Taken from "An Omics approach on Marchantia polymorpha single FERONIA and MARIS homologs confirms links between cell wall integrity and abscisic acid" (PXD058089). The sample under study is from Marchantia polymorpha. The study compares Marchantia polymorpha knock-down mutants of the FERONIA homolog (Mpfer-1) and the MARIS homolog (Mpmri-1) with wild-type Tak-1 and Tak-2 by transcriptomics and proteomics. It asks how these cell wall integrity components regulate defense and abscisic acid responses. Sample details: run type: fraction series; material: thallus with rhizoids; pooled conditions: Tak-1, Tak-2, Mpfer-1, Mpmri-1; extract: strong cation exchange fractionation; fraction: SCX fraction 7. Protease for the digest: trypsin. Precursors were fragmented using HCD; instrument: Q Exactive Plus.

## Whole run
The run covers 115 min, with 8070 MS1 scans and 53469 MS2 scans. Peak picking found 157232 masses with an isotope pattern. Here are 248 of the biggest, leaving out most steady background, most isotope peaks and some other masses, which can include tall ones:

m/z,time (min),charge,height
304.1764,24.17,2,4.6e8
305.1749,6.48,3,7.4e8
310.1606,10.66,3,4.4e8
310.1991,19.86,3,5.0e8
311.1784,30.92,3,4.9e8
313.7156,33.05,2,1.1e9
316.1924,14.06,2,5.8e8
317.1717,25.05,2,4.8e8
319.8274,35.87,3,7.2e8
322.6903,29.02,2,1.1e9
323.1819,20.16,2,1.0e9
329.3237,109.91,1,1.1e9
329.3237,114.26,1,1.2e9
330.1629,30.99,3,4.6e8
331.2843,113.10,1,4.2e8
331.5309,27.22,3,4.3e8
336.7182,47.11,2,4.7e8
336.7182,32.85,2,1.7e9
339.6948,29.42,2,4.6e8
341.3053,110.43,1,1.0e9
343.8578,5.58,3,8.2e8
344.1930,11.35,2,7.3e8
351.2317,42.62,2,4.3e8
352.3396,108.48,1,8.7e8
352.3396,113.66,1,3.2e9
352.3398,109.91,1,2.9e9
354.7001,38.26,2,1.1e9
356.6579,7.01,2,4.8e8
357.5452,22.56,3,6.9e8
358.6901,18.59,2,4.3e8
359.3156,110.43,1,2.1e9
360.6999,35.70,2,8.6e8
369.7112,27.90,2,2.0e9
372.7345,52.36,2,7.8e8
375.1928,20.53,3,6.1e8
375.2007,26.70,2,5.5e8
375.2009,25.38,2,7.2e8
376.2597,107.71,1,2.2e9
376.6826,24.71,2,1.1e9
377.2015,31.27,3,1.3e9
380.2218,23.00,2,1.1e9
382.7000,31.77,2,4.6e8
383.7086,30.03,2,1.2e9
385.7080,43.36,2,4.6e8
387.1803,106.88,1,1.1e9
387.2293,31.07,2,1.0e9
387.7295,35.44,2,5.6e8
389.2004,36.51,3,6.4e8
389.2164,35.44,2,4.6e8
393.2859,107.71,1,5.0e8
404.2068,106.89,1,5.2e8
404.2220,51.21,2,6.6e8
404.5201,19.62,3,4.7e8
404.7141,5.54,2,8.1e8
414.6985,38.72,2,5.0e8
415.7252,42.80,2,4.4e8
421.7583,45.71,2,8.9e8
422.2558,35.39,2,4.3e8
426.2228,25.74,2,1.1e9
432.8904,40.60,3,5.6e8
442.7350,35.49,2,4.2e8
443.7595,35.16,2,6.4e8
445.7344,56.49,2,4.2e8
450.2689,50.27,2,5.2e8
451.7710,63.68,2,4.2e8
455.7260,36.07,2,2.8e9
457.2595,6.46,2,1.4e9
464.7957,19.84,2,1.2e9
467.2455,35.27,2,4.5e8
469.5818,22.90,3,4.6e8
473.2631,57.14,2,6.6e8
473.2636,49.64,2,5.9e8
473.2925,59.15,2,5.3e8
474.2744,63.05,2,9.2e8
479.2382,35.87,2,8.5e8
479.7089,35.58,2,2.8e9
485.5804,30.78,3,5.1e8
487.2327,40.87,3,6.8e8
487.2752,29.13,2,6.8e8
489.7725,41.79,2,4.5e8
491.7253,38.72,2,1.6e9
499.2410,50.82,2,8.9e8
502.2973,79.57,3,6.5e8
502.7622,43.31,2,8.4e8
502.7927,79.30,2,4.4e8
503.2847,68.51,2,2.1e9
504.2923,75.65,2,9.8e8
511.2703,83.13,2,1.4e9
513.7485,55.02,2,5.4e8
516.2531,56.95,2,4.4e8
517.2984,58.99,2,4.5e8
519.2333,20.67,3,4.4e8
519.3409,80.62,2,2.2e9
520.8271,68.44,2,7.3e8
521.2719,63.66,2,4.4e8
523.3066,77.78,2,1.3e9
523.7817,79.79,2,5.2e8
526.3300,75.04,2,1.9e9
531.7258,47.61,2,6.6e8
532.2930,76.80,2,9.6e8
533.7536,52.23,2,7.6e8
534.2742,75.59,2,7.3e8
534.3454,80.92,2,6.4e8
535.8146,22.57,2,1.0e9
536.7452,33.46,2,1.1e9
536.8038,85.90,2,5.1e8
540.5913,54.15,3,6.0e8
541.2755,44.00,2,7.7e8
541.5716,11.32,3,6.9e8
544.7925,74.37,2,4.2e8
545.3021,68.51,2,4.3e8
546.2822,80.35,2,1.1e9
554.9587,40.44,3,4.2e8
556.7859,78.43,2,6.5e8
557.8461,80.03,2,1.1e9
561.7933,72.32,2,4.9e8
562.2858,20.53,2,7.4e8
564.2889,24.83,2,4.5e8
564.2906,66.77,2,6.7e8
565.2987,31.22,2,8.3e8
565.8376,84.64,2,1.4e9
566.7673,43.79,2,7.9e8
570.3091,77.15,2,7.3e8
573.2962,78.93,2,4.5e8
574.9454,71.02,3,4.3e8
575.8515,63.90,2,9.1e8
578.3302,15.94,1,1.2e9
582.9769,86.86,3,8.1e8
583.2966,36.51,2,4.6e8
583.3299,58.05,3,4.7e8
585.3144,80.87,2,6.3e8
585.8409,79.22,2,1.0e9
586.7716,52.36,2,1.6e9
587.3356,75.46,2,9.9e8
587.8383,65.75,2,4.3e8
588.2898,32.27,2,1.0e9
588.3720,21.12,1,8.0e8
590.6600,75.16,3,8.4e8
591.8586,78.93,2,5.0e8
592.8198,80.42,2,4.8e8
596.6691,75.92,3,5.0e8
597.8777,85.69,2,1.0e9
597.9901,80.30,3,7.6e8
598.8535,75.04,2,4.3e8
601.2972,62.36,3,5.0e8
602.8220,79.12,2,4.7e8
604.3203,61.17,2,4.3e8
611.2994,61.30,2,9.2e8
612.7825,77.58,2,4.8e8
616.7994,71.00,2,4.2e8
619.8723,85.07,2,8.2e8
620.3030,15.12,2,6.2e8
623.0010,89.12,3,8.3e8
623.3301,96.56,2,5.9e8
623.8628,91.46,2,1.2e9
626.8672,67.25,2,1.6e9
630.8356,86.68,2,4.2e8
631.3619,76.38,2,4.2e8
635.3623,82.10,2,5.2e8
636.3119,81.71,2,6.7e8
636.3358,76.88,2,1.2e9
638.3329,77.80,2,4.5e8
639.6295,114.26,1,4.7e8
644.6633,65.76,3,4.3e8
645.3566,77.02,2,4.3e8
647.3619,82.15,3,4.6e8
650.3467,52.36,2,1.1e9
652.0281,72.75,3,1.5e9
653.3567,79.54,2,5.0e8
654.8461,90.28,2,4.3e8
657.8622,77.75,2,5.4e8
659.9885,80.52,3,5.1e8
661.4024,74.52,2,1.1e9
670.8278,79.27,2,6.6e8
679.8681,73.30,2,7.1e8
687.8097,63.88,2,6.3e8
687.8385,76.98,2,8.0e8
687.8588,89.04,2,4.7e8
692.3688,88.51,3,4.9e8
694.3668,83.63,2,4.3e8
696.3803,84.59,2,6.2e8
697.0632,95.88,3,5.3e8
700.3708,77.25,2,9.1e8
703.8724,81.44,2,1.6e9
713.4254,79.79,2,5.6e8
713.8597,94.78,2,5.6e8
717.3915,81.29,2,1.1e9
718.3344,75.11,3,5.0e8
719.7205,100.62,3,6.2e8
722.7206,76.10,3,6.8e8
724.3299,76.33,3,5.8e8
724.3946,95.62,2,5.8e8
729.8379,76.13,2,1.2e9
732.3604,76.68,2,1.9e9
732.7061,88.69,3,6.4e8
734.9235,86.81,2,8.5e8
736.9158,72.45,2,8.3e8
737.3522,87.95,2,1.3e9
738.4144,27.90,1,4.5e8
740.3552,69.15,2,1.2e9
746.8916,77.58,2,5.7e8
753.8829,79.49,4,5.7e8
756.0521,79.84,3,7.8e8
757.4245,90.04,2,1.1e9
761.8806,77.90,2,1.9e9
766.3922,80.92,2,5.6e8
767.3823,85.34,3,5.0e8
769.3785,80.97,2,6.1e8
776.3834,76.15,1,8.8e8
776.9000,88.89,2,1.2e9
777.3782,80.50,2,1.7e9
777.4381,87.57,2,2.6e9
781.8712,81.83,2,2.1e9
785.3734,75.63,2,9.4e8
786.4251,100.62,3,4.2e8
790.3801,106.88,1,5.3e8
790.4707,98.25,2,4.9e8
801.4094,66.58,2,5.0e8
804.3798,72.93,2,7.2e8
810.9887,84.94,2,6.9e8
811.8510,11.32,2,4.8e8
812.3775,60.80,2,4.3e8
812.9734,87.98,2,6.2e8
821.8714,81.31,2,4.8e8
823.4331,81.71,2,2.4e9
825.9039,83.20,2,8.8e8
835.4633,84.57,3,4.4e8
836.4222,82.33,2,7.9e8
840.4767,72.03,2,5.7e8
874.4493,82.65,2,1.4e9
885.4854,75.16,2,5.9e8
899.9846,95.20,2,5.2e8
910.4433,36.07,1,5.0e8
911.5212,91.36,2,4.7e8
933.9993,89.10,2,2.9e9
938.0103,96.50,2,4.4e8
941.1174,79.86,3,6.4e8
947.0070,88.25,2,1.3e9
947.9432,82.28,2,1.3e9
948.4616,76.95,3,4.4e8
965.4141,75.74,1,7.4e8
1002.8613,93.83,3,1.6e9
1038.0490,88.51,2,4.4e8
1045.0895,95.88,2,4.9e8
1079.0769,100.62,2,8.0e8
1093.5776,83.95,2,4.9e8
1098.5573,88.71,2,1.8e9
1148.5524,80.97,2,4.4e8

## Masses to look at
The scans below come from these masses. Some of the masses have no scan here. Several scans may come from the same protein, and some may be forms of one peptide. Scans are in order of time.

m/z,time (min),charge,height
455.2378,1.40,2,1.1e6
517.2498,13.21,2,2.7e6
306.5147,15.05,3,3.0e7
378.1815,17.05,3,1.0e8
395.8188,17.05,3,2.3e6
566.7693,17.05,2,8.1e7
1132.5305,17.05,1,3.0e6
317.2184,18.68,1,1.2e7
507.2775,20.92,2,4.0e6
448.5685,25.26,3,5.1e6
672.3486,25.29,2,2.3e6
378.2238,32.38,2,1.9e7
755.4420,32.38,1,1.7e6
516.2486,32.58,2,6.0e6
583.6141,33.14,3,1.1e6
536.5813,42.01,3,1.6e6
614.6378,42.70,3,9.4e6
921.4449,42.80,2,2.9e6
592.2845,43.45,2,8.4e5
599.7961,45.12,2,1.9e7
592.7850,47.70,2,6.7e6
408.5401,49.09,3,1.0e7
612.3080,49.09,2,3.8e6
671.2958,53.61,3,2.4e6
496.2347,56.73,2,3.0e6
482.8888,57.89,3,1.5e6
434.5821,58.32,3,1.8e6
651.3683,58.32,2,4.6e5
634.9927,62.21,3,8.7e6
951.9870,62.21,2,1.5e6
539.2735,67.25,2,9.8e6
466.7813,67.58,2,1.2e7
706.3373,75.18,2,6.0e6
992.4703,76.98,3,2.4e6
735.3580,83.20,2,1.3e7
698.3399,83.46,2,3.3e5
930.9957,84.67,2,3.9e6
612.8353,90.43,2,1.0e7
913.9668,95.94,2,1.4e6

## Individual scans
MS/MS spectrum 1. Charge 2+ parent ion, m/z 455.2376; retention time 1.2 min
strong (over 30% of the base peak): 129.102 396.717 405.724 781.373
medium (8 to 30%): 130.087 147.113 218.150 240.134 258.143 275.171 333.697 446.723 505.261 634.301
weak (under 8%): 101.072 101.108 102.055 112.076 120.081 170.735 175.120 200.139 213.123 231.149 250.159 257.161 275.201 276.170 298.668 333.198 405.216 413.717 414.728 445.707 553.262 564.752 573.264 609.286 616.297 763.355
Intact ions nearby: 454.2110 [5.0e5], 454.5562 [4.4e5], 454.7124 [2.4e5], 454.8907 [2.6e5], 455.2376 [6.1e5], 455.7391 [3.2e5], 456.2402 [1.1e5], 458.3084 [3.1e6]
Identified fragments: 101.072 -> Q immonium, 101.108 -> a1, 102.055 -> E immonium, 120.081 -> F immonium, 129.102 -> y1-H2O, 130.087 -> y1-NH3, 147.113 -> y1, 257.161 -> y2-H2O, 258.143 -> y2-NH3, 275.171 -> y2, 276.170 -> b2, 405.216 -> b3, 446.723 -> parent-NH3(2+), 505.261 -> y4, 616.297 -> y5-H2O, 634.301 -> y5, 763.355 -> b6, 781.373 -> y6
Putative peptide: KFETEQK
Estimated confidence: almost certain
Source protein: GRIP domain-containing protein (Mp_6g07280, A0AAF6BPG4)

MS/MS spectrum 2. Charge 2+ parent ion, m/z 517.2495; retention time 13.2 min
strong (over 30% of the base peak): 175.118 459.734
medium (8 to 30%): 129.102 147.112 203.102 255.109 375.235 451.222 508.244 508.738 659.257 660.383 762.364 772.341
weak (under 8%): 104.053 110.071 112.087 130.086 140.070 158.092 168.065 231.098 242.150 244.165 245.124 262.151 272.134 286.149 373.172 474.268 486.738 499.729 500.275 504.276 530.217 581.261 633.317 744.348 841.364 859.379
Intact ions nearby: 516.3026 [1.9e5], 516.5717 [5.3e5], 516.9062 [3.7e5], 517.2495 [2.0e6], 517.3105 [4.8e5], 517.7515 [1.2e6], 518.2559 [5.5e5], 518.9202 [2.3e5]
Identified fragments: 112.087 -> R-NH3 immonium, 158.092 -> y1-NH3, 175.118 -> y1, 245.124 -> y2-NH3, 255.109 -> b2-NH3, 262.151 -> y2, 272.134 -> b2, 286.149 -> internal RE, 373.172 -> y6-NH3(2+), 375.235 -> y3, 451.222 -> y7-NH3(2+), 459.734 -> y7(2+), 504.276 -> y4, 508.244 -> parent-H2O(2+), 508.738 -> parent-NH3(2+), 530.217 -> b4, 633.317 -> y5, 659.257 -> b5, 744.348 -> y6-H2O, 762.364 -> y6, 772.341 -> b6, 841.364 -> b7-H2O, 859.379 -> b7
Putative peptide: DREEELSR
Estimated confidence: almost certain
Source protein: GRIP domain-containing protein (Mp_6g07280, A0AAF6BPG4)

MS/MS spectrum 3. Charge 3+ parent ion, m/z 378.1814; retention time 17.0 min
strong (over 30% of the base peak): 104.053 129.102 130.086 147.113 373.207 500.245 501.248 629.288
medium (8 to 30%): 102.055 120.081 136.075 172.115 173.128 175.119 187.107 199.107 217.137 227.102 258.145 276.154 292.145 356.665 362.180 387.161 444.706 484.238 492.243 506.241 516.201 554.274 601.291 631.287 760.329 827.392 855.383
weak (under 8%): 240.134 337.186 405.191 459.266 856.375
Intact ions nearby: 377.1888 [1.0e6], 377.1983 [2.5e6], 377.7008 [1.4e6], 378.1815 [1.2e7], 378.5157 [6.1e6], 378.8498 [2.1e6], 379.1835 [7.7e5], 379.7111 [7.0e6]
Identified fragments: 102.055 -> E immonium, 104.053 -> M immonium, 129.102 -> y1-H2O, 130.086 -> y1-NH3, 147.113 -> y1, 187.107 -> y3(2+), 199.107 -> internal EP-CO, 217.137 -> a2, 227.102 -> internal EP, 258.145 -> y2-H2O, 276.154 -> y2, 373.207 -> y3, 387.161 -> internal RDD, 444.706 -> y7(2+), 484.238 -> y4-H2O, 492.243 -> y8-H2O(2+), 500.245 -> internal LRDD, 501.248 -> y8(2+), 516.201 -> internal RDDE, 631.287 -> b5, 760.329 -> b6
Putative peptide: MLRDDEPEK
Estimated confidence: almost certain
Source protein: Large ribosomal subunit protein uL18 C-terminal eukaryotes domain-containing protein (AXG93_406s1560, A0A176VBC0)

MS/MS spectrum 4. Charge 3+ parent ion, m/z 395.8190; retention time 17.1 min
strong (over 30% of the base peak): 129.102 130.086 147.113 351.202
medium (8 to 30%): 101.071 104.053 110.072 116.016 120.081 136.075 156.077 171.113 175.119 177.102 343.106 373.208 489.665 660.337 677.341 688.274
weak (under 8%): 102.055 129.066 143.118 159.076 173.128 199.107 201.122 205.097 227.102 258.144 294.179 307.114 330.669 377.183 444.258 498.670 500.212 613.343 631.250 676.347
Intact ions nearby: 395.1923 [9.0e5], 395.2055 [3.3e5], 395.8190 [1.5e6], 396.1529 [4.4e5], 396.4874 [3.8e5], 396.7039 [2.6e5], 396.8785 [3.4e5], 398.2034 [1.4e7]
Identified fragments: 102.055 -> E immonium, 104.053 -> M immonium, 129.102 -> y1-H2O, 130.086 -> y1-NH3, 147.113 -> y1, 201.122 -> b3(2+), 258.144 -> y2-H2O, 373.208 -> y3
Putative peptide: MLRDDEPEK plus an iron(III) ion in place of three protons (+52.911 Da), site not determined
Estimated confidence: about even
Source protein: Large ribosomal subunit protein uL18 C-terminal eukaryotes domain-containing protein (AXG93_406s1560, A0A176VBC0), if the peptide is right

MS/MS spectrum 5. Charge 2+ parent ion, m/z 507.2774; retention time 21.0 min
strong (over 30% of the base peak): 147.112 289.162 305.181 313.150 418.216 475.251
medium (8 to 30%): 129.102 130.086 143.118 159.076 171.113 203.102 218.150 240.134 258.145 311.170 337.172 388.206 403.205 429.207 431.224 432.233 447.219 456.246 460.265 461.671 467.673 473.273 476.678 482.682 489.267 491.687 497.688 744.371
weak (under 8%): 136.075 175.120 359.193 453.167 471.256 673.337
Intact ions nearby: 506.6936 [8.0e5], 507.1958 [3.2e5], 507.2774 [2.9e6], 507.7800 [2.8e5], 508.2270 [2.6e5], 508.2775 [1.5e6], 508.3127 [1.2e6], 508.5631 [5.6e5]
Identified fragments: 129.102 -> a2, 175.120 -> y1, 337.172 -> y6(2+), 673.337 -> y6, 744.371 -> y7
Putative peptide: VGLAQQNAGR
Estimated confidence: highly likely
Source protein: GRIP domain-containing protein (Mp_6g07280, A0AAF6BPG4)

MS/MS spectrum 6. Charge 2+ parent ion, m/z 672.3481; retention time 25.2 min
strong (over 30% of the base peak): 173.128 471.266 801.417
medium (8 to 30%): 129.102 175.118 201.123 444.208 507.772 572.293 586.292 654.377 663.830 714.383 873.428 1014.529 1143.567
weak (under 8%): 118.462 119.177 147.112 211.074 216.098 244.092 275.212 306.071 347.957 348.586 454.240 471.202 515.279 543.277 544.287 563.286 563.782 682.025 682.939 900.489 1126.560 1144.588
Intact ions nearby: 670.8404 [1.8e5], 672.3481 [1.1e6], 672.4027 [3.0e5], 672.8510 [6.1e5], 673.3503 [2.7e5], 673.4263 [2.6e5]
Identified fragments: 173.128 -> a2, 175.118 -> y1, 201.123 -> b2, 216.098 -> internal EN-CO, 244.092 -> internal EN, 444.208 -> b4, 454.240 -> y4-NH3, 471.266 -> y4, 507.772 -> y9(2+), 515.279 -> a5, 543.277 -> b5, 563.286 -> y10-H2O(2+), 563.782 -> y10-NH3(2+), 572.293 -> y10(2+), 586.292 -> y5, 663.830 -> parent-NH3(2+), 714.383 -> y6, 801.417 -> y7, 873.428 -> b8, 900.489 -> y8, 1014.529 -> y9, 1143.567 -> y10
Putative peptide: SIENVSKDPAQR
Estimated confidence: almost certain
Source protein: GRIP domain-containing protein (Mp_6g07280, A0AAF6BPG4)

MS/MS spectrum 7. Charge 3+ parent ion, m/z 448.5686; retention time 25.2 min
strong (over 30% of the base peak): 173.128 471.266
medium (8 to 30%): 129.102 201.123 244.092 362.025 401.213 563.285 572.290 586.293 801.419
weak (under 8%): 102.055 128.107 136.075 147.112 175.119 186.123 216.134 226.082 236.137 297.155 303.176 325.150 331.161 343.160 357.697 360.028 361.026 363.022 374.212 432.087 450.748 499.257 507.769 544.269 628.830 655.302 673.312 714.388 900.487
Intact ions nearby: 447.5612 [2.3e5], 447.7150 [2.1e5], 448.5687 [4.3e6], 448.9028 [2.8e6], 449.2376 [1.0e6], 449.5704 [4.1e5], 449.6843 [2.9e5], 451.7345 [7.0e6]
Same neutral mass as scan 6, in a different charge state and at about the same time. Recurring here: scan 6's y1, y4, y5, y6, y7, y8, y9(2+) and y10(2+).
Identified fragments: 102.055 -> E immonium, 173.128 -> a2, 175.119 -> y1, 201.123 -> b2, 216.134 -> internal SK, 226.082 -> internal EN-H2O, 236.137 -> y4(2+), 244.092 -> internal EN, 297.155 -> internal PAQ, 303.176 -> y2, 325.150 -> internal ENV-H2O, 331.161 -> internal SKD, 343.160 -> internal ENV, 357.697 -> y6(2+), 374.212 -> y3, 401.213 -> y7(2+), 450.748 -> y8(2+), 471.266 -> y4, 499.257 -> y9-NH3(2+), 507.769 -> y9(2+), 563.285 -> y10-H2O(2+), 572.290 -> y10(2+), 586.293 -> y5, 628.830 -> y11(2+), 714.388 -> y6, 801.419 -> y7, 900.487 -> y8
Putative peptide: SIENVSKDPAQR
Estimated confidence: almost certain
Source protein: GRIP domain-containing protein (Mp_6g07280, A0AAF6BPG4)

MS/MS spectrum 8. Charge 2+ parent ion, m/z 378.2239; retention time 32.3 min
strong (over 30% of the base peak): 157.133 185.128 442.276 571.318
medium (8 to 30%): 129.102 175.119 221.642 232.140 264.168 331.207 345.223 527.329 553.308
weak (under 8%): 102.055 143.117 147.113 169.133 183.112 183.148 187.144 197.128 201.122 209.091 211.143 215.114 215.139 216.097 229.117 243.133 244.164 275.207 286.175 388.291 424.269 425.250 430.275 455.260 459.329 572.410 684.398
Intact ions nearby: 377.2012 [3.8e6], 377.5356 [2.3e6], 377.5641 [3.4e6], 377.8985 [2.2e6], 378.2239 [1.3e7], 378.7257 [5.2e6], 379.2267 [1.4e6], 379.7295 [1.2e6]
Identified fragments: 102.055 -> E immonium, 157.133 -> a2, 175.119 -> y1, 183.148 -> internal PI-CO, 185.128 -> b2, 211.143 -> internal PI, 215.114 -> y2-NH3, 215.139 -> internal LE-CO, 221.642 -> y4(2+), 232.140 -> y2, 243.133 -> internal LE, 286.175 -> a3, 345.223 -> y3, 424.269 -> y4-H2O, 425.250 -> y4-NH3, 442.276 -> y4, 553.308 -> y5-H2O, 571.318 -> y5, 684.398 -> y6
Putative peptide: ALEPIGR
Estimated confidence: almost certain
Source protein: Uncharacterized protein (AXG93_3017s1120, A0A176WJ18)

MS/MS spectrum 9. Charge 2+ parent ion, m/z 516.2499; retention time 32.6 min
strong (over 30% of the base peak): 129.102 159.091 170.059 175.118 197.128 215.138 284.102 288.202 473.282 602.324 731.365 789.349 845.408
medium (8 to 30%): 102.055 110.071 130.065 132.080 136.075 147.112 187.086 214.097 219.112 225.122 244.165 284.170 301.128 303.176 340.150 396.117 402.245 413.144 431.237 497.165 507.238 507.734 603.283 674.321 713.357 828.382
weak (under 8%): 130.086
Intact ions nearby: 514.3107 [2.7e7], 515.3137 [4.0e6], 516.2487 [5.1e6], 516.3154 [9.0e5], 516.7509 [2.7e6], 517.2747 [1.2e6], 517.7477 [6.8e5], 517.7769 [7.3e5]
Identified fragments: 102.055 -> E immonium, 159.091 -> W immonium, 175.118 -> y1, 284.102 -> b2-NH3, 301.128 -> b2, 303.176 -> y2, 402.245 -> y3, 413.144 -> b3-NH3, 473.282 -> y4, 507.238 -> parent-H2O(2+), 507.734 -> parent-NH3(2+), 602.324 -> y5, 713.357 -> y6-H2O, 731.365 -> y6, 828.382 -> y7-NH3, 845.408 -> y7
Putative peptide: WNEEAVQR
Estimated confidence: almost certain
Source protein: Exocyst complex component Sec10 (AXG93_1860s1140, A0A176VHB3)

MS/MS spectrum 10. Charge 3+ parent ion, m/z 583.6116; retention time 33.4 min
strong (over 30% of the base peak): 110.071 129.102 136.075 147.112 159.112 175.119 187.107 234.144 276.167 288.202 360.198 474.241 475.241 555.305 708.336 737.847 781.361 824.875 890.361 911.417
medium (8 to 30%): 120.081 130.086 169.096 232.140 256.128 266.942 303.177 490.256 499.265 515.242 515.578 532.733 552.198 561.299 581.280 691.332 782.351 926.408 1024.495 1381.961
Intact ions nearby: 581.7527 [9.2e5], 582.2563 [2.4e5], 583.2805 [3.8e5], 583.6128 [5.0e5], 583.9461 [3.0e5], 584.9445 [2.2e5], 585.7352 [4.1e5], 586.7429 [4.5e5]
Identified fragments: 110.071 -> H immonium, 129.102 -> y1-H2O, 130.086 -> y1-NH3, 136.075 -> Y immonium, 147.112 -> y1, 159.112 -> a2, 169.096 -> b2-H2O, 187.107 -> b2, 256.128 -> b3-H2O, 490.256 -> y5, 581.280 -> y11(2+), 691.332 -> y7, 737.847 -> y14(2+), 781.361 -> y15(2+), 824.875 -> y16(2+), 911.417 -> y9, 1024.495 -> y10
Putative peptide: VSSPSEHLGYNSNASAK at M+1
Estimated confidence: almost certain
Source protein: GRIP domain-containing protein (Mp_6g07280, A0AAF6BPG4)

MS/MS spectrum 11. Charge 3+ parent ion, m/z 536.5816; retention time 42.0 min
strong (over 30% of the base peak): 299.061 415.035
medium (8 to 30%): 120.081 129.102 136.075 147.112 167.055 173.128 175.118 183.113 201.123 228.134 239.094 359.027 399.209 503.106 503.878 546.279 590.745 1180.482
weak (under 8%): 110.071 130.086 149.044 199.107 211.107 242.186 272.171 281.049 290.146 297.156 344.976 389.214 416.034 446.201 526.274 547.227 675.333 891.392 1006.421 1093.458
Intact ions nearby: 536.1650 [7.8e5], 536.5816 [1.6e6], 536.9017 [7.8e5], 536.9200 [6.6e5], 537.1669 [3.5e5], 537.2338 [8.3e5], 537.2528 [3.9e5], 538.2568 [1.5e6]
Identified fragments: 110.071 -> H immonium, 136.075 -> Y immonium, 175.118 -> y1, 211.107 -> b2-NH3, 228.134 -> b2, 290.146 -> y2, 297.156 -> b3-H2O, 389.214 -> y3, 446.201 -> y7(2+), 526.274 -> y4, 547.227 -> y9(2+), 590.745 -> y10(2+), 891.392 -> y7, 1006.421 -> y8, 1093.458 -> y9, 1180.482 -> y10
Putative peptide: LNSLSSDSDYHVDR
Estimated confidence: almost certain
Source protein: GRIP domain-containing protein (Mp_6g07280, A0AAF6BPG4)

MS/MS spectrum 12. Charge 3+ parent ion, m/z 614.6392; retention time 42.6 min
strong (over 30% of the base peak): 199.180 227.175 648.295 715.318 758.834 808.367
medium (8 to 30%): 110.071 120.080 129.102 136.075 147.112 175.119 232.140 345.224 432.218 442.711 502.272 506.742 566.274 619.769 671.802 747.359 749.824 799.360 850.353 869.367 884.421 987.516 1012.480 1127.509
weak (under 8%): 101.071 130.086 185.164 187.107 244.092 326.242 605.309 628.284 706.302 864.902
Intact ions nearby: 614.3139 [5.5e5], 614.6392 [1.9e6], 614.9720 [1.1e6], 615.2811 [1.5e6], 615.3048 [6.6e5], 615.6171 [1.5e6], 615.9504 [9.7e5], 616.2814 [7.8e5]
Identified fragments: 101.071 -> Q immonium, 110.071 -> H immonium, 175.119 -> y1, 187.107 -> internal VS, 199.180 -> a2, 227.175 -> b2, 232.140 -> y2, 244.092 -> internal QD, 326.242 -> b3, 432.218 -> y4, 442.711 -> y8(2+), 506.742 -> y10(2+), 619.769 -> y12-NH3(2+), 628.284 -> y12(2+), 648.295 -> y6, 671.802 -> y13(2+), 715.318 -> y14(2+), 747.359 -> y7, 749.824 -> y15-H2O(2+), 758.834 -> y15(2+), 799.360 -> y16-H2O(2+), 808.367 -> y16(2+), 864.902 -> y17(2+), 884.421 -> y8, 1012.480 -> y10, 1127.509 -> y11
Putative peptide: LLVSSSQDGAHVSEAEGR
Estimated confidence: almost certain
Source protein: GRIP domain-containing protein (Mp_6g07280, A0AAF6BPG4)

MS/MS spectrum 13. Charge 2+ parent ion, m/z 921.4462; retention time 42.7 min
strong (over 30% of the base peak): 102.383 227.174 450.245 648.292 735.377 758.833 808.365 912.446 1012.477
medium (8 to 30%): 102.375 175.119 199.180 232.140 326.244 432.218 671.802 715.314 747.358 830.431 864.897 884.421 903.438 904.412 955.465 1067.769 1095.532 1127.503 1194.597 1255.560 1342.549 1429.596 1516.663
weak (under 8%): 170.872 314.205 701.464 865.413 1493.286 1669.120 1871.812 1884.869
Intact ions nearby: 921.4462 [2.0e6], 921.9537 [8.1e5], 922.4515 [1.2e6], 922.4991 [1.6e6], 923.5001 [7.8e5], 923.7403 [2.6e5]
Same neutral mass as scan 12, at another charge and at about the same time. Shared peaks include that scan's y8, y10, y11, y13(2+), y14(2+), y15(2+), y16(2+) and y17(2+).
Identified fragments: 175.119 -> y1, 199.180 -> a2, 227.174 -> b2, 232.140 -> y2, 326.244 -> b3, 432.218 -> y4, 648.292 -> y6, 671.802 -> y13(2+), 715.314 -> y14(2+), 747.358 -> y7, 758.833 -> y15(2+), 808.365 -> y16(2+), 830.431 -> b8, 864.897 -> y17(2+), 884.421 -> y8, 912.446 -> parent-H2O(2+), 955.465 -> y9, 1012.477 -> y10, 1095.532 -> b11, 1127.503 -> y11, 1194.597 -> b12, 1255.560 -> y12, 1516.663 -> y15
Putative peptide: LLVSSSQDGAHVSEAEGR
Estimated confidence: highly likely
Source protein: GRIP domain-containing protein (Mp_6g07280, A0AAF6BPG4)

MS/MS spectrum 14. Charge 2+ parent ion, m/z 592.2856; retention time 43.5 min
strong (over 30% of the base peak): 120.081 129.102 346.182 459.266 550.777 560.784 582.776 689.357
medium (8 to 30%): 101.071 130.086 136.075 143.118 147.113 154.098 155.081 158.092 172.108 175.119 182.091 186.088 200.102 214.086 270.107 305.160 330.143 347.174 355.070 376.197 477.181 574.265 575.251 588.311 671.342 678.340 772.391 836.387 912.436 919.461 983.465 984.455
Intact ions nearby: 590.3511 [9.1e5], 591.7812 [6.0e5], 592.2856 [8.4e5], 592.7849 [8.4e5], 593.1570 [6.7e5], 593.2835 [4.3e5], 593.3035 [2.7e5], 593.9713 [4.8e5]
Identified fragments: 101.071 -> a1, 120.081 -> F immonium, 158.092 -> y1-NH3, 172.108 -> a2, 175.119 -> y1, 182.091 -> b2-H2O, 200.102 -> b2, 330.143 -> b3-NH3, 346.182 -> y3, 347.174 -> b3, 459.266 -> y4, 477.181 -> b4-NH3, 582.776 -> parent-H2O(2+), 588.311 -> y5, 671.342 -> y6-H2O, 689.357 -> y6, 772.391 -> y7-CH4SO, 836.387 -> y7, 919.461 -> y8-CH4SO, 983.465 -> y8
Putative peptide: QAFM[Oxidation]TELGNR at M+1
Estimated confidence: almost certain
Source protein: Exocyst complex component Sec10 (AXG93_1860s1140, A0A176VHB3)

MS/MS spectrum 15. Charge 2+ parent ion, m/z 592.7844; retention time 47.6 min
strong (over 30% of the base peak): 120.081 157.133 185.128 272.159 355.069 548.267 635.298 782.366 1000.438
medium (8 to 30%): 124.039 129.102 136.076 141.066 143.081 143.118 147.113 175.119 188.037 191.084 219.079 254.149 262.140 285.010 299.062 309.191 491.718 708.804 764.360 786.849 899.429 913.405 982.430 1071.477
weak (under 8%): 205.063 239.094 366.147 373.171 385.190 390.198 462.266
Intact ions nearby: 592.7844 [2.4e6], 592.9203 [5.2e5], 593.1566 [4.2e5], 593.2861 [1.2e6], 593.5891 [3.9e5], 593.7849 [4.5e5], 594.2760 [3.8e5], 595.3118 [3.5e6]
Identified fragments: 120.081 -> F immonium, 129.102 -> y1-H2O, 147.113 -> y1, 157.133 -> a2, 185.128 -> b2, 191.084 -> internal SM-CO, 219.079 -> internal SM, 254.149 -> b3-H2O, 262.140 -> y2, 272.159 -> b3, 366.147 -> internal SMF, 373.171 -> y3-NH3, 385.190 -> b4-H2O, 390.198 -> y3, 491.718 -> y9-H2O(2+), 548.267 -> y5, 635.298 -> y6, 764.360 -> y7-H2O, 782.366 -> y7, 913.405 -> y8, 982.430 -> y9-H2O, 1000.438 -> y9, 1071.477 -> y10
Putative peptide: LASMFSGTQDK
Estimated confidence: almost certain
Source protein: LIM zinc-binding domain-containing protein (AXG93_1520s1470, A0A176VHV1)

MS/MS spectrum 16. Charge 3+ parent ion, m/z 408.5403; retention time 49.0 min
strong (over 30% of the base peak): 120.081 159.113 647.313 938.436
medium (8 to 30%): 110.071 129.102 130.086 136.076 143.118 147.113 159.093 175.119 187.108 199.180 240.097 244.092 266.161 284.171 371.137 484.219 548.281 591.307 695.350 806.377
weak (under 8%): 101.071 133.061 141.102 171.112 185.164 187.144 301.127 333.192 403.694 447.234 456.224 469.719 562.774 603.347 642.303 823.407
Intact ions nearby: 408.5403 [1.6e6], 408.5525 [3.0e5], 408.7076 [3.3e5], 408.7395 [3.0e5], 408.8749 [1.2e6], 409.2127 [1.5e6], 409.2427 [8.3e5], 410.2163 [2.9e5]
Identified fragments: 101.071 -> Q immonium, 110.071 -> H immonium, 120.081 -> F immonium, 129.102 -> y1-H2O, 130.086 -> y1-NH3, 136.076 -> Y immonium, 147.113 -> y1, 159.113 -> a2, 187.108 -> b2, 244.092 -> internal DQ, 266.161 -> y2-H2O, 284.171 -> y2, 301.127 -> internal YH, 403.694 -> y6-NH3(2+), 447.234 -> y3, 469.719 -> y7(2+), 548.281 -> y4, 562.774 -> y9(2+), 695.350 -> y5, 806.377 -> y6-NH3, 823.407 -> y6, 938.436 -> y7
Putative peptide: VSVDQFTYHK
Estimated confidence: almost certain
Source protein: LIM zinc-binding domain-containing protein (AXG93_1520s1470, A0A176VHV1)

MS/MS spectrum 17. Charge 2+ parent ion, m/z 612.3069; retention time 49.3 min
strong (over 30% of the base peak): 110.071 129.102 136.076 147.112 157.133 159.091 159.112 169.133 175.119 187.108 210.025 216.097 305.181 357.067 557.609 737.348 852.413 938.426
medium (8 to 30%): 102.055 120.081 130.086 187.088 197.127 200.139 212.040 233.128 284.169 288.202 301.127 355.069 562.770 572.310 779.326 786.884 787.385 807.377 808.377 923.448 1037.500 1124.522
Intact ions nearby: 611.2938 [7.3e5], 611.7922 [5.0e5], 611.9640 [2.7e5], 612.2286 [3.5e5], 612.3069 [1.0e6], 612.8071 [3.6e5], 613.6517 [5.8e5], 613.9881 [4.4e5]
The same neutral mass as scan 16, at another charge and at about the same time. Recurring here: scan 16's b2, y1, y2, y7 and y9(2+).
Identified fragments: 110.071 -> H immonium, 120.081 -> F immonium, 129.102 -> y1-H2O, 130.086 -> y1-NH3, 136.076 -> Y immonium, 147.112 -> y1, 159.112 -> a2, 187.108 -> b2, 284.169 -> y2, 562.770 -> y9(2+), 938.426 -> y7, 1037.500 -> y8, 1124.522 -> y9
Putative peptide: VSVDQFTYHK
Estimated confidence: almost certain
Source protein: LIM zinc-binding domain-containing protein (AXG93_1520s1470, A0A176VHV1)

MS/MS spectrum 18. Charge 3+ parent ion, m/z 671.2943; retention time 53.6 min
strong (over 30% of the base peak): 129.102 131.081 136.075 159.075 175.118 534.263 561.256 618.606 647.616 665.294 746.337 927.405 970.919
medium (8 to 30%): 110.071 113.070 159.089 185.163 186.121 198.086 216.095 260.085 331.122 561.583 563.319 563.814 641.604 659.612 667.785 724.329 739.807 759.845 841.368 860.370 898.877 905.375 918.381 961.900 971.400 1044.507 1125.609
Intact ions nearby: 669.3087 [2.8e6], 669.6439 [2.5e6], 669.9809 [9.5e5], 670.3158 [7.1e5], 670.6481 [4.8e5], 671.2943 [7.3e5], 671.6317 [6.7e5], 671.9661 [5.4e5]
Identified fragments: no assignments
Putative peptide: no confident match

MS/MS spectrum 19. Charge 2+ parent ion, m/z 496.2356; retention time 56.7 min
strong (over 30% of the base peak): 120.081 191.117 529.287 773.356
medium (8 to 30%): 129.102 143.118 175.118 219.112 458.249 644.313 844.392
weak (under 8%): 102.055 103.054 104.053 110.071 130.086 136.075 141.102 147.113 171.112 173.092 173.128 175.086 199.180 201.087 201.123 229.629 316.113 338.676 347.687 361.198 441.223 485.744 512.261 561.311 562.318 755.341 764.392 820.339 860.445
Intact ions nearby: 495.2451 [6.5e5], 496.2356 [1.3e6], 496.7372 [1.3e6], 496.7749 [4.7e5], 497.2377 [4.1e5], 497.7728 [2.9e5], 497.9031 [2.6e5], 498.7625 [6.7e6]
Identified fragments: 102.055 -> E immonium, 120.081 -> F immonium, 173.092 -> internal AE-CO, 175.118 -> y1, 191.117 -> a2, 201.087 -> internal AE, 219.112 -> b2, 316.113 -> internal AED, 361.198 -> y2, 441.223 -> y3-NH3, 458.249 -> y3, 512.261 -> y4-NH3, 529.287 -> y4, 644.313 -> y5, 755.341 -> y6-H2O, 773.356 -> y6, 844.392 -> y7
Putative peptide: FAEDAPWR
Estimated confidence: almost certain
Source protein: Uncharacterized protein (AXG93_3017s1120, A0A176WJ18)

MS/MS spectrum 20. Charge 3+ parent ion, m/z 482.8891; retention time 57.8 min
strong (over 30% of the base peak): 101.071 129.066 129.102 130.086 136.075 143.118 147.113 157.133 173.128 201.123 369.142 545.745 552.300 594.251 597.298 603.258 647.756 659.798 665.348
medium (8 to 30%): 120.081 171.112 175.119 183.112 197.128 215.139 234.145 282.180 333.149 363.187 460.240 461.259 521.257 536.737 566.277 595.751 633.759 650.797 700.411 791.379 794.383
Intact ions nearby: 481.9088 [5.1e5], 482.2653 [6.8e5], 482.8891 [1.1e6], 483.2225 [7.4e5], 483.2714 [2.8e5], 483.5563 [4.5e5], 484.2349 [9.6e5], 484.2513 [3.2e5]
Identified fragments: 101.071 -> a2, 129.066 -> b2, 129.102 -> y1-H2O, 130.086 -> y1-NH3, 147.113 -> y1, 363.187 -> y3, 536.737 -> y10-H2O(2+), 545.745 -> y10(2+), 594.251 -> y11-H2O(2+), 597.298 -> y5, 603.258 -> y11(2+), 650.797 -> y12-H2O(2+), 659.798 -> y12(2+)
Putative peptide: GALDGGLDIPHSEK plus a calcium ion in place of two protons (+37.947 Da), site not determined
Estimated confidence: about even
Source protein: Large ribosomal subunit protein uL18 C-terminal eukaryotes domain-containing protein (AXG93_406s1560, A0A176VBC0), if the peptide is right

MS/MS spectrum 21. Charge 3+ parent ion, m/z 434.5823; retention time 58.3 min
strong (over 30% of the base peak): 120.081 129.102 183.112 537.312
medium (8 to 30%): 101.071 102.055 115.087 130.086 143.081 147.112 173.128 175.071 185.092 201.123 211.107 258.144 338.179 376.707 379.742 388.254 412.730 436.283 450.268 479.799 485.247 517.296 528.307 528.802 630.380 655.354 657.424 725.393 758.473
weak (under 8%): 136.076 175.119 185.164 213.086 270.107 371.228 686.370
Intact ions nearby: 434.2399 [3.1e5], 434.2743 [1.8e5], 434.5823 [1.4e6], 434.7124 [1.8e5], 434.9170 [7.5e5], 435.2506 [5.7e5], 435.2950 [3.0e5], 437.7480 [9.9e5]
Identified fragments: 101.071 -> Q immonium, 102.055 -> a1, 129.102 -> y1-H2O, 130.086 -> y1-NH3, 147.112 -> y1, 201.123 -> a2, 211.107 -> b2-H2O, 258.144 -> y2-NH3, 371.228 -> y3-NH3, 379.742 -> y6(2+), 388.254 -> y3, 436.283 -> y7(2+), 479.799 -> y8(2+), 517.296 -> y4, 528.307 -> y9-H2O(2+), 528.802 -> y9-NH3(2+), 537.312 -> y9(2+), 630.380 -> y5, 758.473 -> y6
Putative peptide: EVDSLKLELQK
Estimated confidence: almost certain
Source protein: GRIP domain-containing protein (Mp_6g07280, A0AAF6BPG4)

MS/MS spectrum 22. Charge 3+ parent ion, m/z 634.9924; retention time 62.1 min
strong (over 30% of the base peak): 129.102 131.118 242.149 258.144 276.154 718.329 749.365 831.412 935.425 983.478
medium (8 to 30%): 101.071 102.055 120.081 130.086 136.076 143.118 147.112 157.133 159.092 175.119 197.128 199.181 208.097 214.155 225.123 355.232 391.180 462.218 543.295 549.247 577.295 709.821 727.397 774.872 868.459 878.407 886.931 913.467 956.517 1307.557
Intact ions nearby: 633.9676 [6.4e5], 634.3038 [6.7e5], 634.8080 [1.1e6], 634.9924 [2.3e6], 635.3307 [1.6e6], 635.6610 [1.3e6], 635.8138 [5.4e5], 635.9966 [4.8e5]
Identified fragments: 101.071 -> Q immonium, 102.055 -> E immonium, 129.102 -> y1-H2O, 130.086 -> y1-NH3, 147.112 -> y1, 214.155 -> a2, 225.123 -> b2-NH3, 242.149 -> b2, 258.144 -> y2-H2O, 276.154 -> y2, 355.232 -> b3, 391.180 -> y3, 462.218 -> y4, 549.247 -> y5, 709.821 -> y13-NH3(2+), 718.329 -> y13(2+), 749.365 -> y7, 774.872 -> y14(2+), 831.412 -> y15(2+), 878.407 -> y8, 886.931 -> y16-NH3(2+), 935.425 -> y9, 1307.557 -> y12
Putative peptide: LQLLKDEQGELSSADEK
Estimated confidence: almost certain
Source protein: Helicase ATP-binding domain-containing protein (Mp_1g01200, A0AAF6AK87)

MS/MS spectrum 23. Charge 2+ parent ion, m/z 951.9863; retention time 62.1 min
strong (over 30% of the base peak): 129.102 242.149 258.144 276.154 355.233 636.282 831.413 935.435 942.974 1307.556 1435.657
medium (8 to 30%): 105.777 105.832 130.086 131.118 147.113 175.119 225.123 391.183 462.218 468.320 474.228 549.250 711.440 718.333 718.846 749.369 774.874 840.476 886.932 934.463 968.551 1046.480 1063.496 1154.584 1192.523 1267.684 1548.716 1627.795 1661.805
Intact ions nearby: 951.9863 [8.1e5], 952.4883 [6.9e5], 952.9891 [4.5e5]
Same neutral mass as scan 22, in a different charge state and at about the same time. Recurring here: that scan's y4, y5, y7, y9, y12, y13(2+), y14(2+) and y15(2+).
Identified fragments: 129.102 -> y1-H2O, 130.086 -> y1-NH3, 147.113 -> y1, 225.123 -> b2-NH3, 242.149 -> b2, 258.144 -> y2-H2O, 276.154 -> y2, 355.233 -> b3, 391.183 -> y3, 462.218 -> y4, 468.320 -> b4, 549.250 -> y5, 636.282 -> y6, 711.440 -> b6, 718.333 -> y13(2+), 749.369 -> y7, 774.874 -> y14(2+), 831.413 -> y15(2+), 840.476 -> b7, 886.932 -> y16-NH3(2+), 935.435 -> y9, 942.974 -> parent-H2O(2+), 968.551 -> b8, 1046.480 -> y10-NH3, 1063.496 -> y10, 1154.584 -> b10, 1192.523 -> y11, 1267.684 -> b11, 1307.556 -> y12, 1435.657 -> y13, 1548.716 -> y14, 1627.795 -> b15, 1661.805 -> y15
Putative peptide: LQLLKDEQGELSSADEK
Estimated confidence: almost certain
Source protein: Helicase ATP-binding domain-containing protein (Mp_1g01200, A0AAF6AK87)

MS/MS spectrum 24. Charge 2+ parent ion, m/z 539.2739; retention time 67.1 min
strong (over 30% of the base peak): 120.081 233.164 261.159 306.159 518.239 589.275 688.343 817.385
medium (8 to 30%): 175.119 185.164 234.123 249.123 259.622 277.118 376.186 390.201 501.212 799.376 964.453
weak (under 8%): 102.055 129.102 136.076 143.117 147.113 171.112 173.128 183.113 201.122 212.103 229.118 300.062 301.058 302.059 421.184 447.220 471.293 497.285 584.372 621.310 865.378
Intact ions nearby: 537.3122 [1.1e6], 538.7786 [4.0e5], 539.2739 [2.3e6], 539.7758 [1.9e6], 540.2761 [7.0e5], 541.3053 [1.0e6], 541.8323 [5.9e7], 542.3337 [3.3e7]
Identified fragments: 102.055 -> E immonium, 120.081 -> F immonium, 143.117 -> internal VA-CO, 171.112 -> internal VA, 175.119 -> y1, 201.122 -> internal EV-CO, 229.118 -> internal EV, 233.164 -> a2, 249.123 -> internal FE-CO, 259.622 -> y4(2+), 261.159 -> b2, 277.118 -> internal FE, 306.159 -> y2, 376.186 -> internal FEV, 390.201 -> b3, 421.184 -> y3, 447.220 -> internal FEVA, 501.212 -> y4-NH3, 518.239 -> y4, 589.275 -> y5, 688.343 -> y6, 799.376 -> y7-H2O, 817.385 -> y7, 964.453 -> y8
Putative peptide: IFEVAPDMR
Estimated confidence: almost certain
Source protein: Globin domain-containing protein (AXG93_3822s1490, A0A176WLI6)

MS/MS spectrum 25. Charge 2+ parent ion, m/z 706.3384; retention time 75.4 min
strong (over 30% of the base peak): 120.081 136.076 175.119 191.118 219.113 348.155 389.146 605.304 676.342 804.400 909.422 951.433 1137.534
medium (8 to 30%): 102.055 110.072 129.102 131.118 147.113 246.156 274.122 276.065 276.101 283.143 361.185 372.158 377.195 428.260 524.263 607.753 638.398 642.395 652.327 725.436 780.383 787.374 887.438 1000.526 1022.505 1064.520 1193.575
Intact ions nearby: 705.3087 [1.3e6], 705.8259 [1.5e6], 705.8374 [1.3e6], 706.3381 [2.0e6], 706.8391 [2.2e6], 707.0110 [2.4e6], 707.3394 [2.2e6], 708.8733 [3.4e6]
Identified fragments: 102.055 -> E immonium, 120.081 -> F immonium, 175.119 -> y1, 191.118 -> a2, 219.113 -> b2, 276.101 -> internal M[Oxidation]Q, 348.155 -> b3, 361.185 -> y3, 605.304 -> y5, 676.342 -> y6, 787.374 -> y7-NH3, 804.400 -> y7, 887.438 -> y8-CH4SO, 951.433 -> y8, 1000.526 -> y9-CH4SO, 1064.520 -> y9
Putative peptide: AFELM[Oxidation]QAPFGER
Estimated confidence: almost certain
Source protein: Uncharacterized protein (AXG93_3017s1120, A0A176WJ18)

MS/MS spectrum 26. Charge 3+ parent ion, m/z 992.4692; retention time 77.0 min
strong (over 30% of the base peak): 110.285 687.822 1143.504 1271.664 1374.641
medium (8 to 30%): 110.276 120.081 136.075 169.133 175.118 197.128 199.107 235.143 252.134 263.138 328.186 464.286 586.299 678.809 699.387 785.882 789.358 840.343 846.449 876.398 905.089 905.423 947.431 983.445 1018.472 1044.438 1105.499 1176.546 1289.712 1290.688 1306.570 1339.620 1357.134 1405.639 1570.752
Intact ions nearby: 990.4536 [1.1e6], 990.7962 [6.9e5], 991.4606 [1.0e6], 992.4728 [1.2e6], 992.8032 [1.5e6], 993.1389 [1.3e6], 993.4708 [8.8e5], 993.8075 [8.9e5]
Identified fragments: 120.081 -> F immonium, 136.075 -> Y immonium, 169.133 -> internal VP-CO, 175.118 -> y1, 197.128 -> internal VP, 199.107 -> internal PT, 235.143 -> a2, 263.138 -> b2, 678.809 -> y14-H2O(2+), 687.822 -> y14(2+), 785.882 -> y16(2+), 789.358 -> y7, 876.398 -> y8, 905.089 -> y30(3+), 905.423 -> y30(3+) iso1, 947.431 -> y9, 1018.472 -> y10, 1105.499 -> y11, 1176.546 -> y12, 1306.570 -> b15, 1357.134 -> y30(2+), 1374.641 -> y14, 1405.639 -> b16, 1570.752 -> y16
Putative peptide: VYPGGGPASGSGDGFVPVPTASAASGTGFHDR
Estimated confidence: highly likely
Source protein: Helicase ATP-binding domain-containing protein (Mp_1g01200, A0AAF6AK87)

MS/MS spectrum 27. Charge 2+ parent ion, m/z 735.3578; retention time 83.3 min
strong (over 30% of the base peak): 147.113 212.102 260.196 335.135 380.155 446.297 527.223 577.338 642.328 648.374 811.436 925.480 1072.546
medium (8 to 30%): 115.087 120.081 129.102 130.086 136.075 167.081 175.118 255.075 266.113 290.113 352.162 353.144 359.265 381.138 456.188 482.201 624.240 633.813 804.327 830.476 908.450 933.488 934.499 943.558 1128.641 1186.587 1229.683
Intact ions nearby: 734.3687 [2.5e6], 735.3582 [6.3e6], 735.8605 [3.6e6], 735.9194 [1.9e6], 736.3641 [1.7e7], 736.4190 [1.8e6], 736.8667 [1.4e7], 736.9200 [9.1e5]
Identified fragments: 120.081 -> F immonium, 129.102 -> y1-H2O, 130.086 -> y1-NH3, 136.075 -> Y immonium, 147.113 -> y1, 212.102 -> internal PN, 260.196 -> y2, 266.113 -> b3-H2O, 359.265 -> y3, 380.155 -> b4-H2O, 381.138 -> b4-NH3, 446.297 -> y4, 527.223 -> b5-H2O, 577.338 -> y5, 633.813 -> y11-NH3(2+), 642.328 -> y11(2+), 648.374 -> y6, 804.327 -> b7-H2O, 811.436 -> y7, 908.450 -> y8-NH3, 925.480 -> y8, 1072.546 -> y9, 1186.587 -> y10
Putative peptide: EGPNFNYAMSVLK
Estimated confidence: almost certain
Source protein: Uncharacterized protein (AXG93_3017s1120, A0A176WJ18)

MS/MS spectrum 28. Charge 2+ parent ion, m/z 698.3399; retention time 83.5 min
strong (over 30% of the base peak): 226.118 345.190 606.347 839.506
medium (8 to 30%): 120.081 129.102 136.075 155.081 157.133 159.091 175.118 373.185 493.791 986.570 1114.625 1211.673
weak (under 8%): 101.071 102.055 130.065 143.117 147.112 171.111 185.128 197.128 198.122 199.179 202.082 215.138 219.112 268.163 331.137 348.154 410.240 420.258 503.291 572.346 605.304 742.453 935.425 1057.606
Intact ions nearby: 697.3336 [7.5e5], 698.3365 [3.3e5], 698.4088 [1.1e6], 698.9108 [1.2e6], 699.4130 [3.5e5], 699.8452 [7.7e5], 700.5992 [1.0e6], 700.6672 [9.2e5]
Relative to scan 25, this peptide measures about 16.00 Da lighter. Recurring here: scan 25's b2, b3, y1 and y5.
Identified fragments: 101.071 -> Q immonium, 102.055 -> E immonium, 120.081 -> F immonium, 175.118 -> y1, 219.112 -> b2, 348.154 -> b3, 605.304 -> y5
Putative peptide: AFELMQAPFGER
Estimated confidence: highly likely
Source protein: Uncharacterized protein (AXG93_3017s1120, A0A176WJ18)

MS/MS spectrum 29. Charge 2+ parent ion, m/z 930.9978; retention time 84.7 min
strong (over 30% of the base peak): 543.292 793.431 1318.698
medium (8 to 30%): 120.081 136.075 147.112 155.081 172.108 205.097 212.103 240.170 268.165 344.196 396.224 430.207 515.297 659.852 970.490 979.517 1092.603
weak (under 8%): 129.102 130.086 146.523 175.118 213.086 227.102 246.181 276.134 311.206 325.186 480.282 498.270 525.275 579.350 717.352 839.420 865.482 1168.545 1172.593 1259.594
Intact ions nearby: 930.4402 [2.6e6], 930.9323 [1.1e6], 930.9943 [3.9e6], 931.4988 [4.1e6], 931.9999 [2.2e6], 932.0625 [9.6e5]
Identified fragments: 120.081 -> F immonium, 129.102 -> y1-H2O, 130.086 -> y1-NH3, 136.075 -> Y immonium, 147.112 -> y1, 155.081 -> internal PG, 205.097 -> b2, 227.102 -> internal PE, 246.181 -> y2, 268.165 -> internal PGL, 276.134 -> b3, 430.207 -> b5, 480.282 -> y4, 515.297 -> a6, 543.292 -> b6, 579.350 -> y5, 659.852 -> y12(2+), 793.431 -> y15(2+), 865.482 -> y8, 979.517 -> y9, 1092.603 -> y10, 1318.698 -> y12
Putative peptide: FGAPGLPELNASQVYAVK
Estimated confidence: almost certain
Source protein: Helicase ATP-binding domain-containing protein (Mp_1g01200, A0AAF6AK87)

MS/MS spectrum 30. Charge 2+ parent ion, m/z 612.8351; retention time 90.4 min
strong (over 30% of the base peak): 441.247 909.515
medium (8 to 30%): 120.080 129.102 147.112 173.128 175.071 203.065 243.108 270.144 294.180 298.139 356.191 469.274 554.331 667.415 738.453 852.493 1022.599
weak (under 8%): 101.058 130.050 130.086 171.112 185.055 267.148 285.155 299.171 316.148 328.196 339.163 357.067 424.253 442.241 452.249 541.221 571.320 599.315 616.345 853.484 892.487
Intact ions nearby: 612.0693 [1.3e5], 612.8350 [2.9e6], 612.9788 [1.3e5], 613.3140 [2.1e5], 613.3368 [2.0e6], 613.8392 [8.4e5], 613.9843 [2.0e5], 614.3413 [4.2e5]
Identified fragments: 120.080 -> F immonium, 129.102 -> y1-H2O, 130.086 -> y1-NH3, 147.112 -> y1, 171.112 -> internal IG, 175.071 -> a2, 185.055 -> b2-H2O, 203.065 -> b2, 243.108 -> internal GNA, 285.155 -> internal IGN, 294.180 -> y2, 298.139 -> b3-H2O, 299.171 -> internal NAL, 316.148 -> b3, 356.191 -> internal IGNA, 441.247 -> y3, 541.221 -> b6-NH3, 554.331 -> y4, 667.415 -> y5, 738.453 -> y6, 852.493 -> y7, 892.487 -> y8-NH3, 909.515 -> y8, 1022.599 -> y9
Putative peptide: DSIGNALIFFK
Estimated confidence: almost certain
Source protein: Globin domain-containing protein (AXG93_3822s1490, A0A176WLI6)

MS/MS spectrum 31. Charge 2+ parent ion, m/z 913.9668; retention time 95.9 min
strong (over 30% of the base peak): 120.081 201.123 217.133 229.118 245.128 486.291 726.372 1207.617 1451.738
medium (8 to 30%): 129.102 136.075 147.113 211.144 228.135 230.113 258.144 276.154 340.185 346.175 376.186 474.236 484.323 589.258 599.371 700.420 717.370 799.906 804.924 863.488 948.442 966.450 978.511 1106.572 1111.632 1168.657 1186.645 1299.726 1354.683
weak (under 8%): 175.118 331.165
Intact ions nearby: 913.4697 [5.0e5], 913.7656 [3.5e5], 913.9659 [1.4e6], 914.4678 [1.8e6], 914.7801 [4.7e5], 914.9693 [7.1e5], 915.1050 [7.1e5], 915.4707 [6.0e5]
Identified fragments: 120.081 -> F immonium, 129.102 -> y1-H2O, 136.075 -> Y immonium, 147.113 -> y1, 201.123 -> a2, 211.144 -> internal LP, 217.133 -> internal FP-CO, 229.118 -> b2, 230.113 -> internal TQ, 245.128 -> internal FP, 258.144 -> y2-H2O, 276.154 -> y2, 340.185 -> internal PLE, 346.175 -> internal PFT, 376.186 -> b3, 474.236 -> internal PFTQ, 486.291 -> y4, 589.258 -> internal PFTQD, 599.371 -> y5, 700.420 -> y6, 717.370 -> y12-H2O(2+), 726.372 -> y12(2+), 799.906 -> y13(2+), 863.488 -> y7, 978.511 -> y8, 1106.572 -> y9, 1207.617 -> y10, 1354.683 -> y11, 1451.738 -> y12
Putative peptide: DLFPFTQDYTLPLEK
Estimated confidence: almost certain
Source protein: Globin domain-containing protein (AXG93_3822s1490, A0A176WLI6)

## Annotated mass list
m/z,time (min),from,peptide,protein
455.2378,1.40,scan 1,KFETEQK,GRIP domain-containing protein (A0AAF6BPG4)
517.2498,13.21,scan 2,DREEELSR,GRIP domain-containing protein (A0AAF6BPG4)
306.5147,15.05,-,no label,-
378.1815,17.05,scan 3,MLRDDEPEK,Large ribosomal subunit protein uL18 C-terminal eukaryotes domain-containing protein (A0A176VBC0)
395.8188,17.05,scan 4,"MLRDDEPEK, carrying an iron(III) ion in place of three protons (+52.911 Da) at an undetermined site (only a guess)","Large ribosomal subunit protein uL18 C-terminal eukaryotes domain-containing protein (A0A176VBC0), if the peptide is right"
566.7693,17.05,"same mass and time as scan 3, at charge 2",MLRDDEPEK,Large ribosomal subunit protein uL18 C-terminal eukaryotes domain-containing protein (A0A176VBC0)
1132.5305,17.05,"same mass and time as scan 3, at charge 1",MLRDDEPEK,Large ribosomal subunit protein uL18 C-terminal eukaryotes domain-containing protein (A0A176VBC0)
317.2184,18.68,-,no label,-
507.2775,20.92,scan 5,VGLAQQNAGR,GRIP domain-containing protein (A0AAF6BPG4)
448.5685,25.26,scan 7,SIENVSKDPAQR,GRIP domain-containing protein (A0AAF6BPG4)
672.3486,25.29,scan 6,SIENVSKDPAQR,GRIP domain-containing protein (A0AAF6BPG4)
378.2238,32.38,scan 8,ALEPIGR,Uncharacterized protein (A0A176WJ18)
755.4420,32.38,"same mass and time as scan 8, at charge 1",ALEPIGR,Uncharacterized protein (A0A176WJ18)
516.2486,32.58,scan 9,WNEEAVQR,Exocyst complex component Sec10 (A0A176VHB3)
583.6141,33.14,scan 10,VSSPSEHLGYNSNASAK at M+1,GRIP domain-containing protein (A0AAF6BPG4)
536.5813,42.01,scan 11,LNSLSSDSDYHVDR,GRIP domain-containing protein (A0AAF6BPG4)
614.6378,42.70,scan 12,LLVSSSQDGAHVSEAEGR,GRIP domain-containing protein (A0AAF6BPG4)
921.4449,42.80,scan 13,LLVSSSQDGAHVSEAEGR,GRIP domain-containing protein (A0AAF6BPG4)
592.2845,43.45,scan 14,QAFM[Oxidation]TELGNR at M+1,Exocyst complex component Sec10 (A0A176VHB3)
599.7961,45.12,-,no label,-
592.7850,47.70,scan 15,LASMFSGTQDK,LIM zinc-binding domain-containing protein (A0A176VHV1)
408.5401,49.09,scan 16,VSVDQFTYHK,LIM zinc-binding domain-containing protein (A0A176VHV1)
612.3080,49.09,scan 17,VSVDQFTYHK,LIM zinc-binding domain-containing protein (A0A176VHV1)
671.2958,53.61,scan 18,no label,-
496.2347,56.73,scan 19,FAEDAPWR,Uncharacterized protein (A0A176WJ18)
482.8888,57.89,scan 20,"GALDGGLDIPHSEK, carrying a calcium ion in place of two protons (+37.947 Da) at an undetermined site (only a guess)","Large ribosomal subunit protein uL18 C-terminal eukaryotes domain-containing protein (A0A176VBC0), if the peptide is right"
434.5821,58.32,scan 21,EVDSLKLELQK,GRIP domain-containing protein (A0AAF6BPG4)
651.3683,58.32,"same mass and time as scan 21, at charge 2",EVDSLKLELQK,GRIP domain-containing protein (A0AAF6BPG4)
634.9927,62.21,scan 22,LQLLKDEQGELSSADEK,Helicase ATP-binding domain-containing protein (A0AAF6AK87)
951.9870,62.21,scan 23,LQLLKDEQGELSSADEK,Helicase ATP-binding domain-containing protein (A0AAF6AK87)
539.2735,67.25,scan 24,IFEVAPDMR,Globin domain-containing protein (A0A176WLI6)
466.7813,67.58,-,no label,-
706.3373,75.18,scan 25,AFELM[Oxidation]QAPFGER,Uncharacterized protein (A0A176WJ18)
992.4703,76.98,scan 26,VYPGGGPASGSGDGFVPVPTASAASGTGFHDR,Helicase ATP-binding domain-containing protein (A0AAF6AK87)
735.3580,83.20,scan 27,EGPNFNYAMSVLK,Uncharacterized protein (A0A176WJ18)
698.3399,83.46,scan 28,AFELMQAPFGER,Uncharacterized protein (A0A176WJ18)
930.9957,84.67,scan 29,FGAPGLPELNASQVYAVK,Helicase ATP-binding domain-containing protein (A0AAF6AK87)
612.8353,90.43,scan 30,DSIGNALIFFK,Globin domain-containing protein (A0A176WLI6)
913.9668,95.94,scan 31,DLFPFTQDYTLPLEK,Globin domain-containing protein (A0A176WLI6)

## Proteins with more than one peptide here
- Scans 1, 2, 5, 6, 7, 10, 11, 12, 13 and 21: 8 peptides of GRIP domain-containing protein (Mp_6g07280, A0AAF6BPG4). These scans cover residues 94-101, 113-130, 285-295, 353-364, 573-579, 601-614, 651-660 and 742-758 of its 848 residues.
- Scans 8, 19, 25, 27 and 28: 4 peptides of Uncharacterized protein (AXG93_3017s1120, A0A176WJ18). These scans cover residues 11-18, 39-51, 102-108 and 120-131 of its 131 residues.
- Scans 9 and 14: 2 peptides of Exocyst complex component Sec10 (AXG93_1860s1140, A0A176VHB3). These scans cover residues 601-608 and 852-861 of its 963 residues.
- Scans 15, 16 and 17: 2 peptides of LIM zinc-binding domain-containing protein (AXG93_1520s1470, A0A176VHV1). These scans cover residues 104-114 and 128-137 of its 195 residues.
- Scans 22, 23, 26 and 29: 3 peptides of Helicase ATP-binding domain-containing protein (Mp_1g01200, A0AAF6AK87). These scans cover residues 467-484, 583-599 and 931-962 of its 1266 residues.
- Scans 24, 30 and 31: 3 peptides of Globin domain-containing protein (AXG93_3822s1490, A0A176WLI6). These scans cover residues 44-54 and 56-79 of its 192 residues.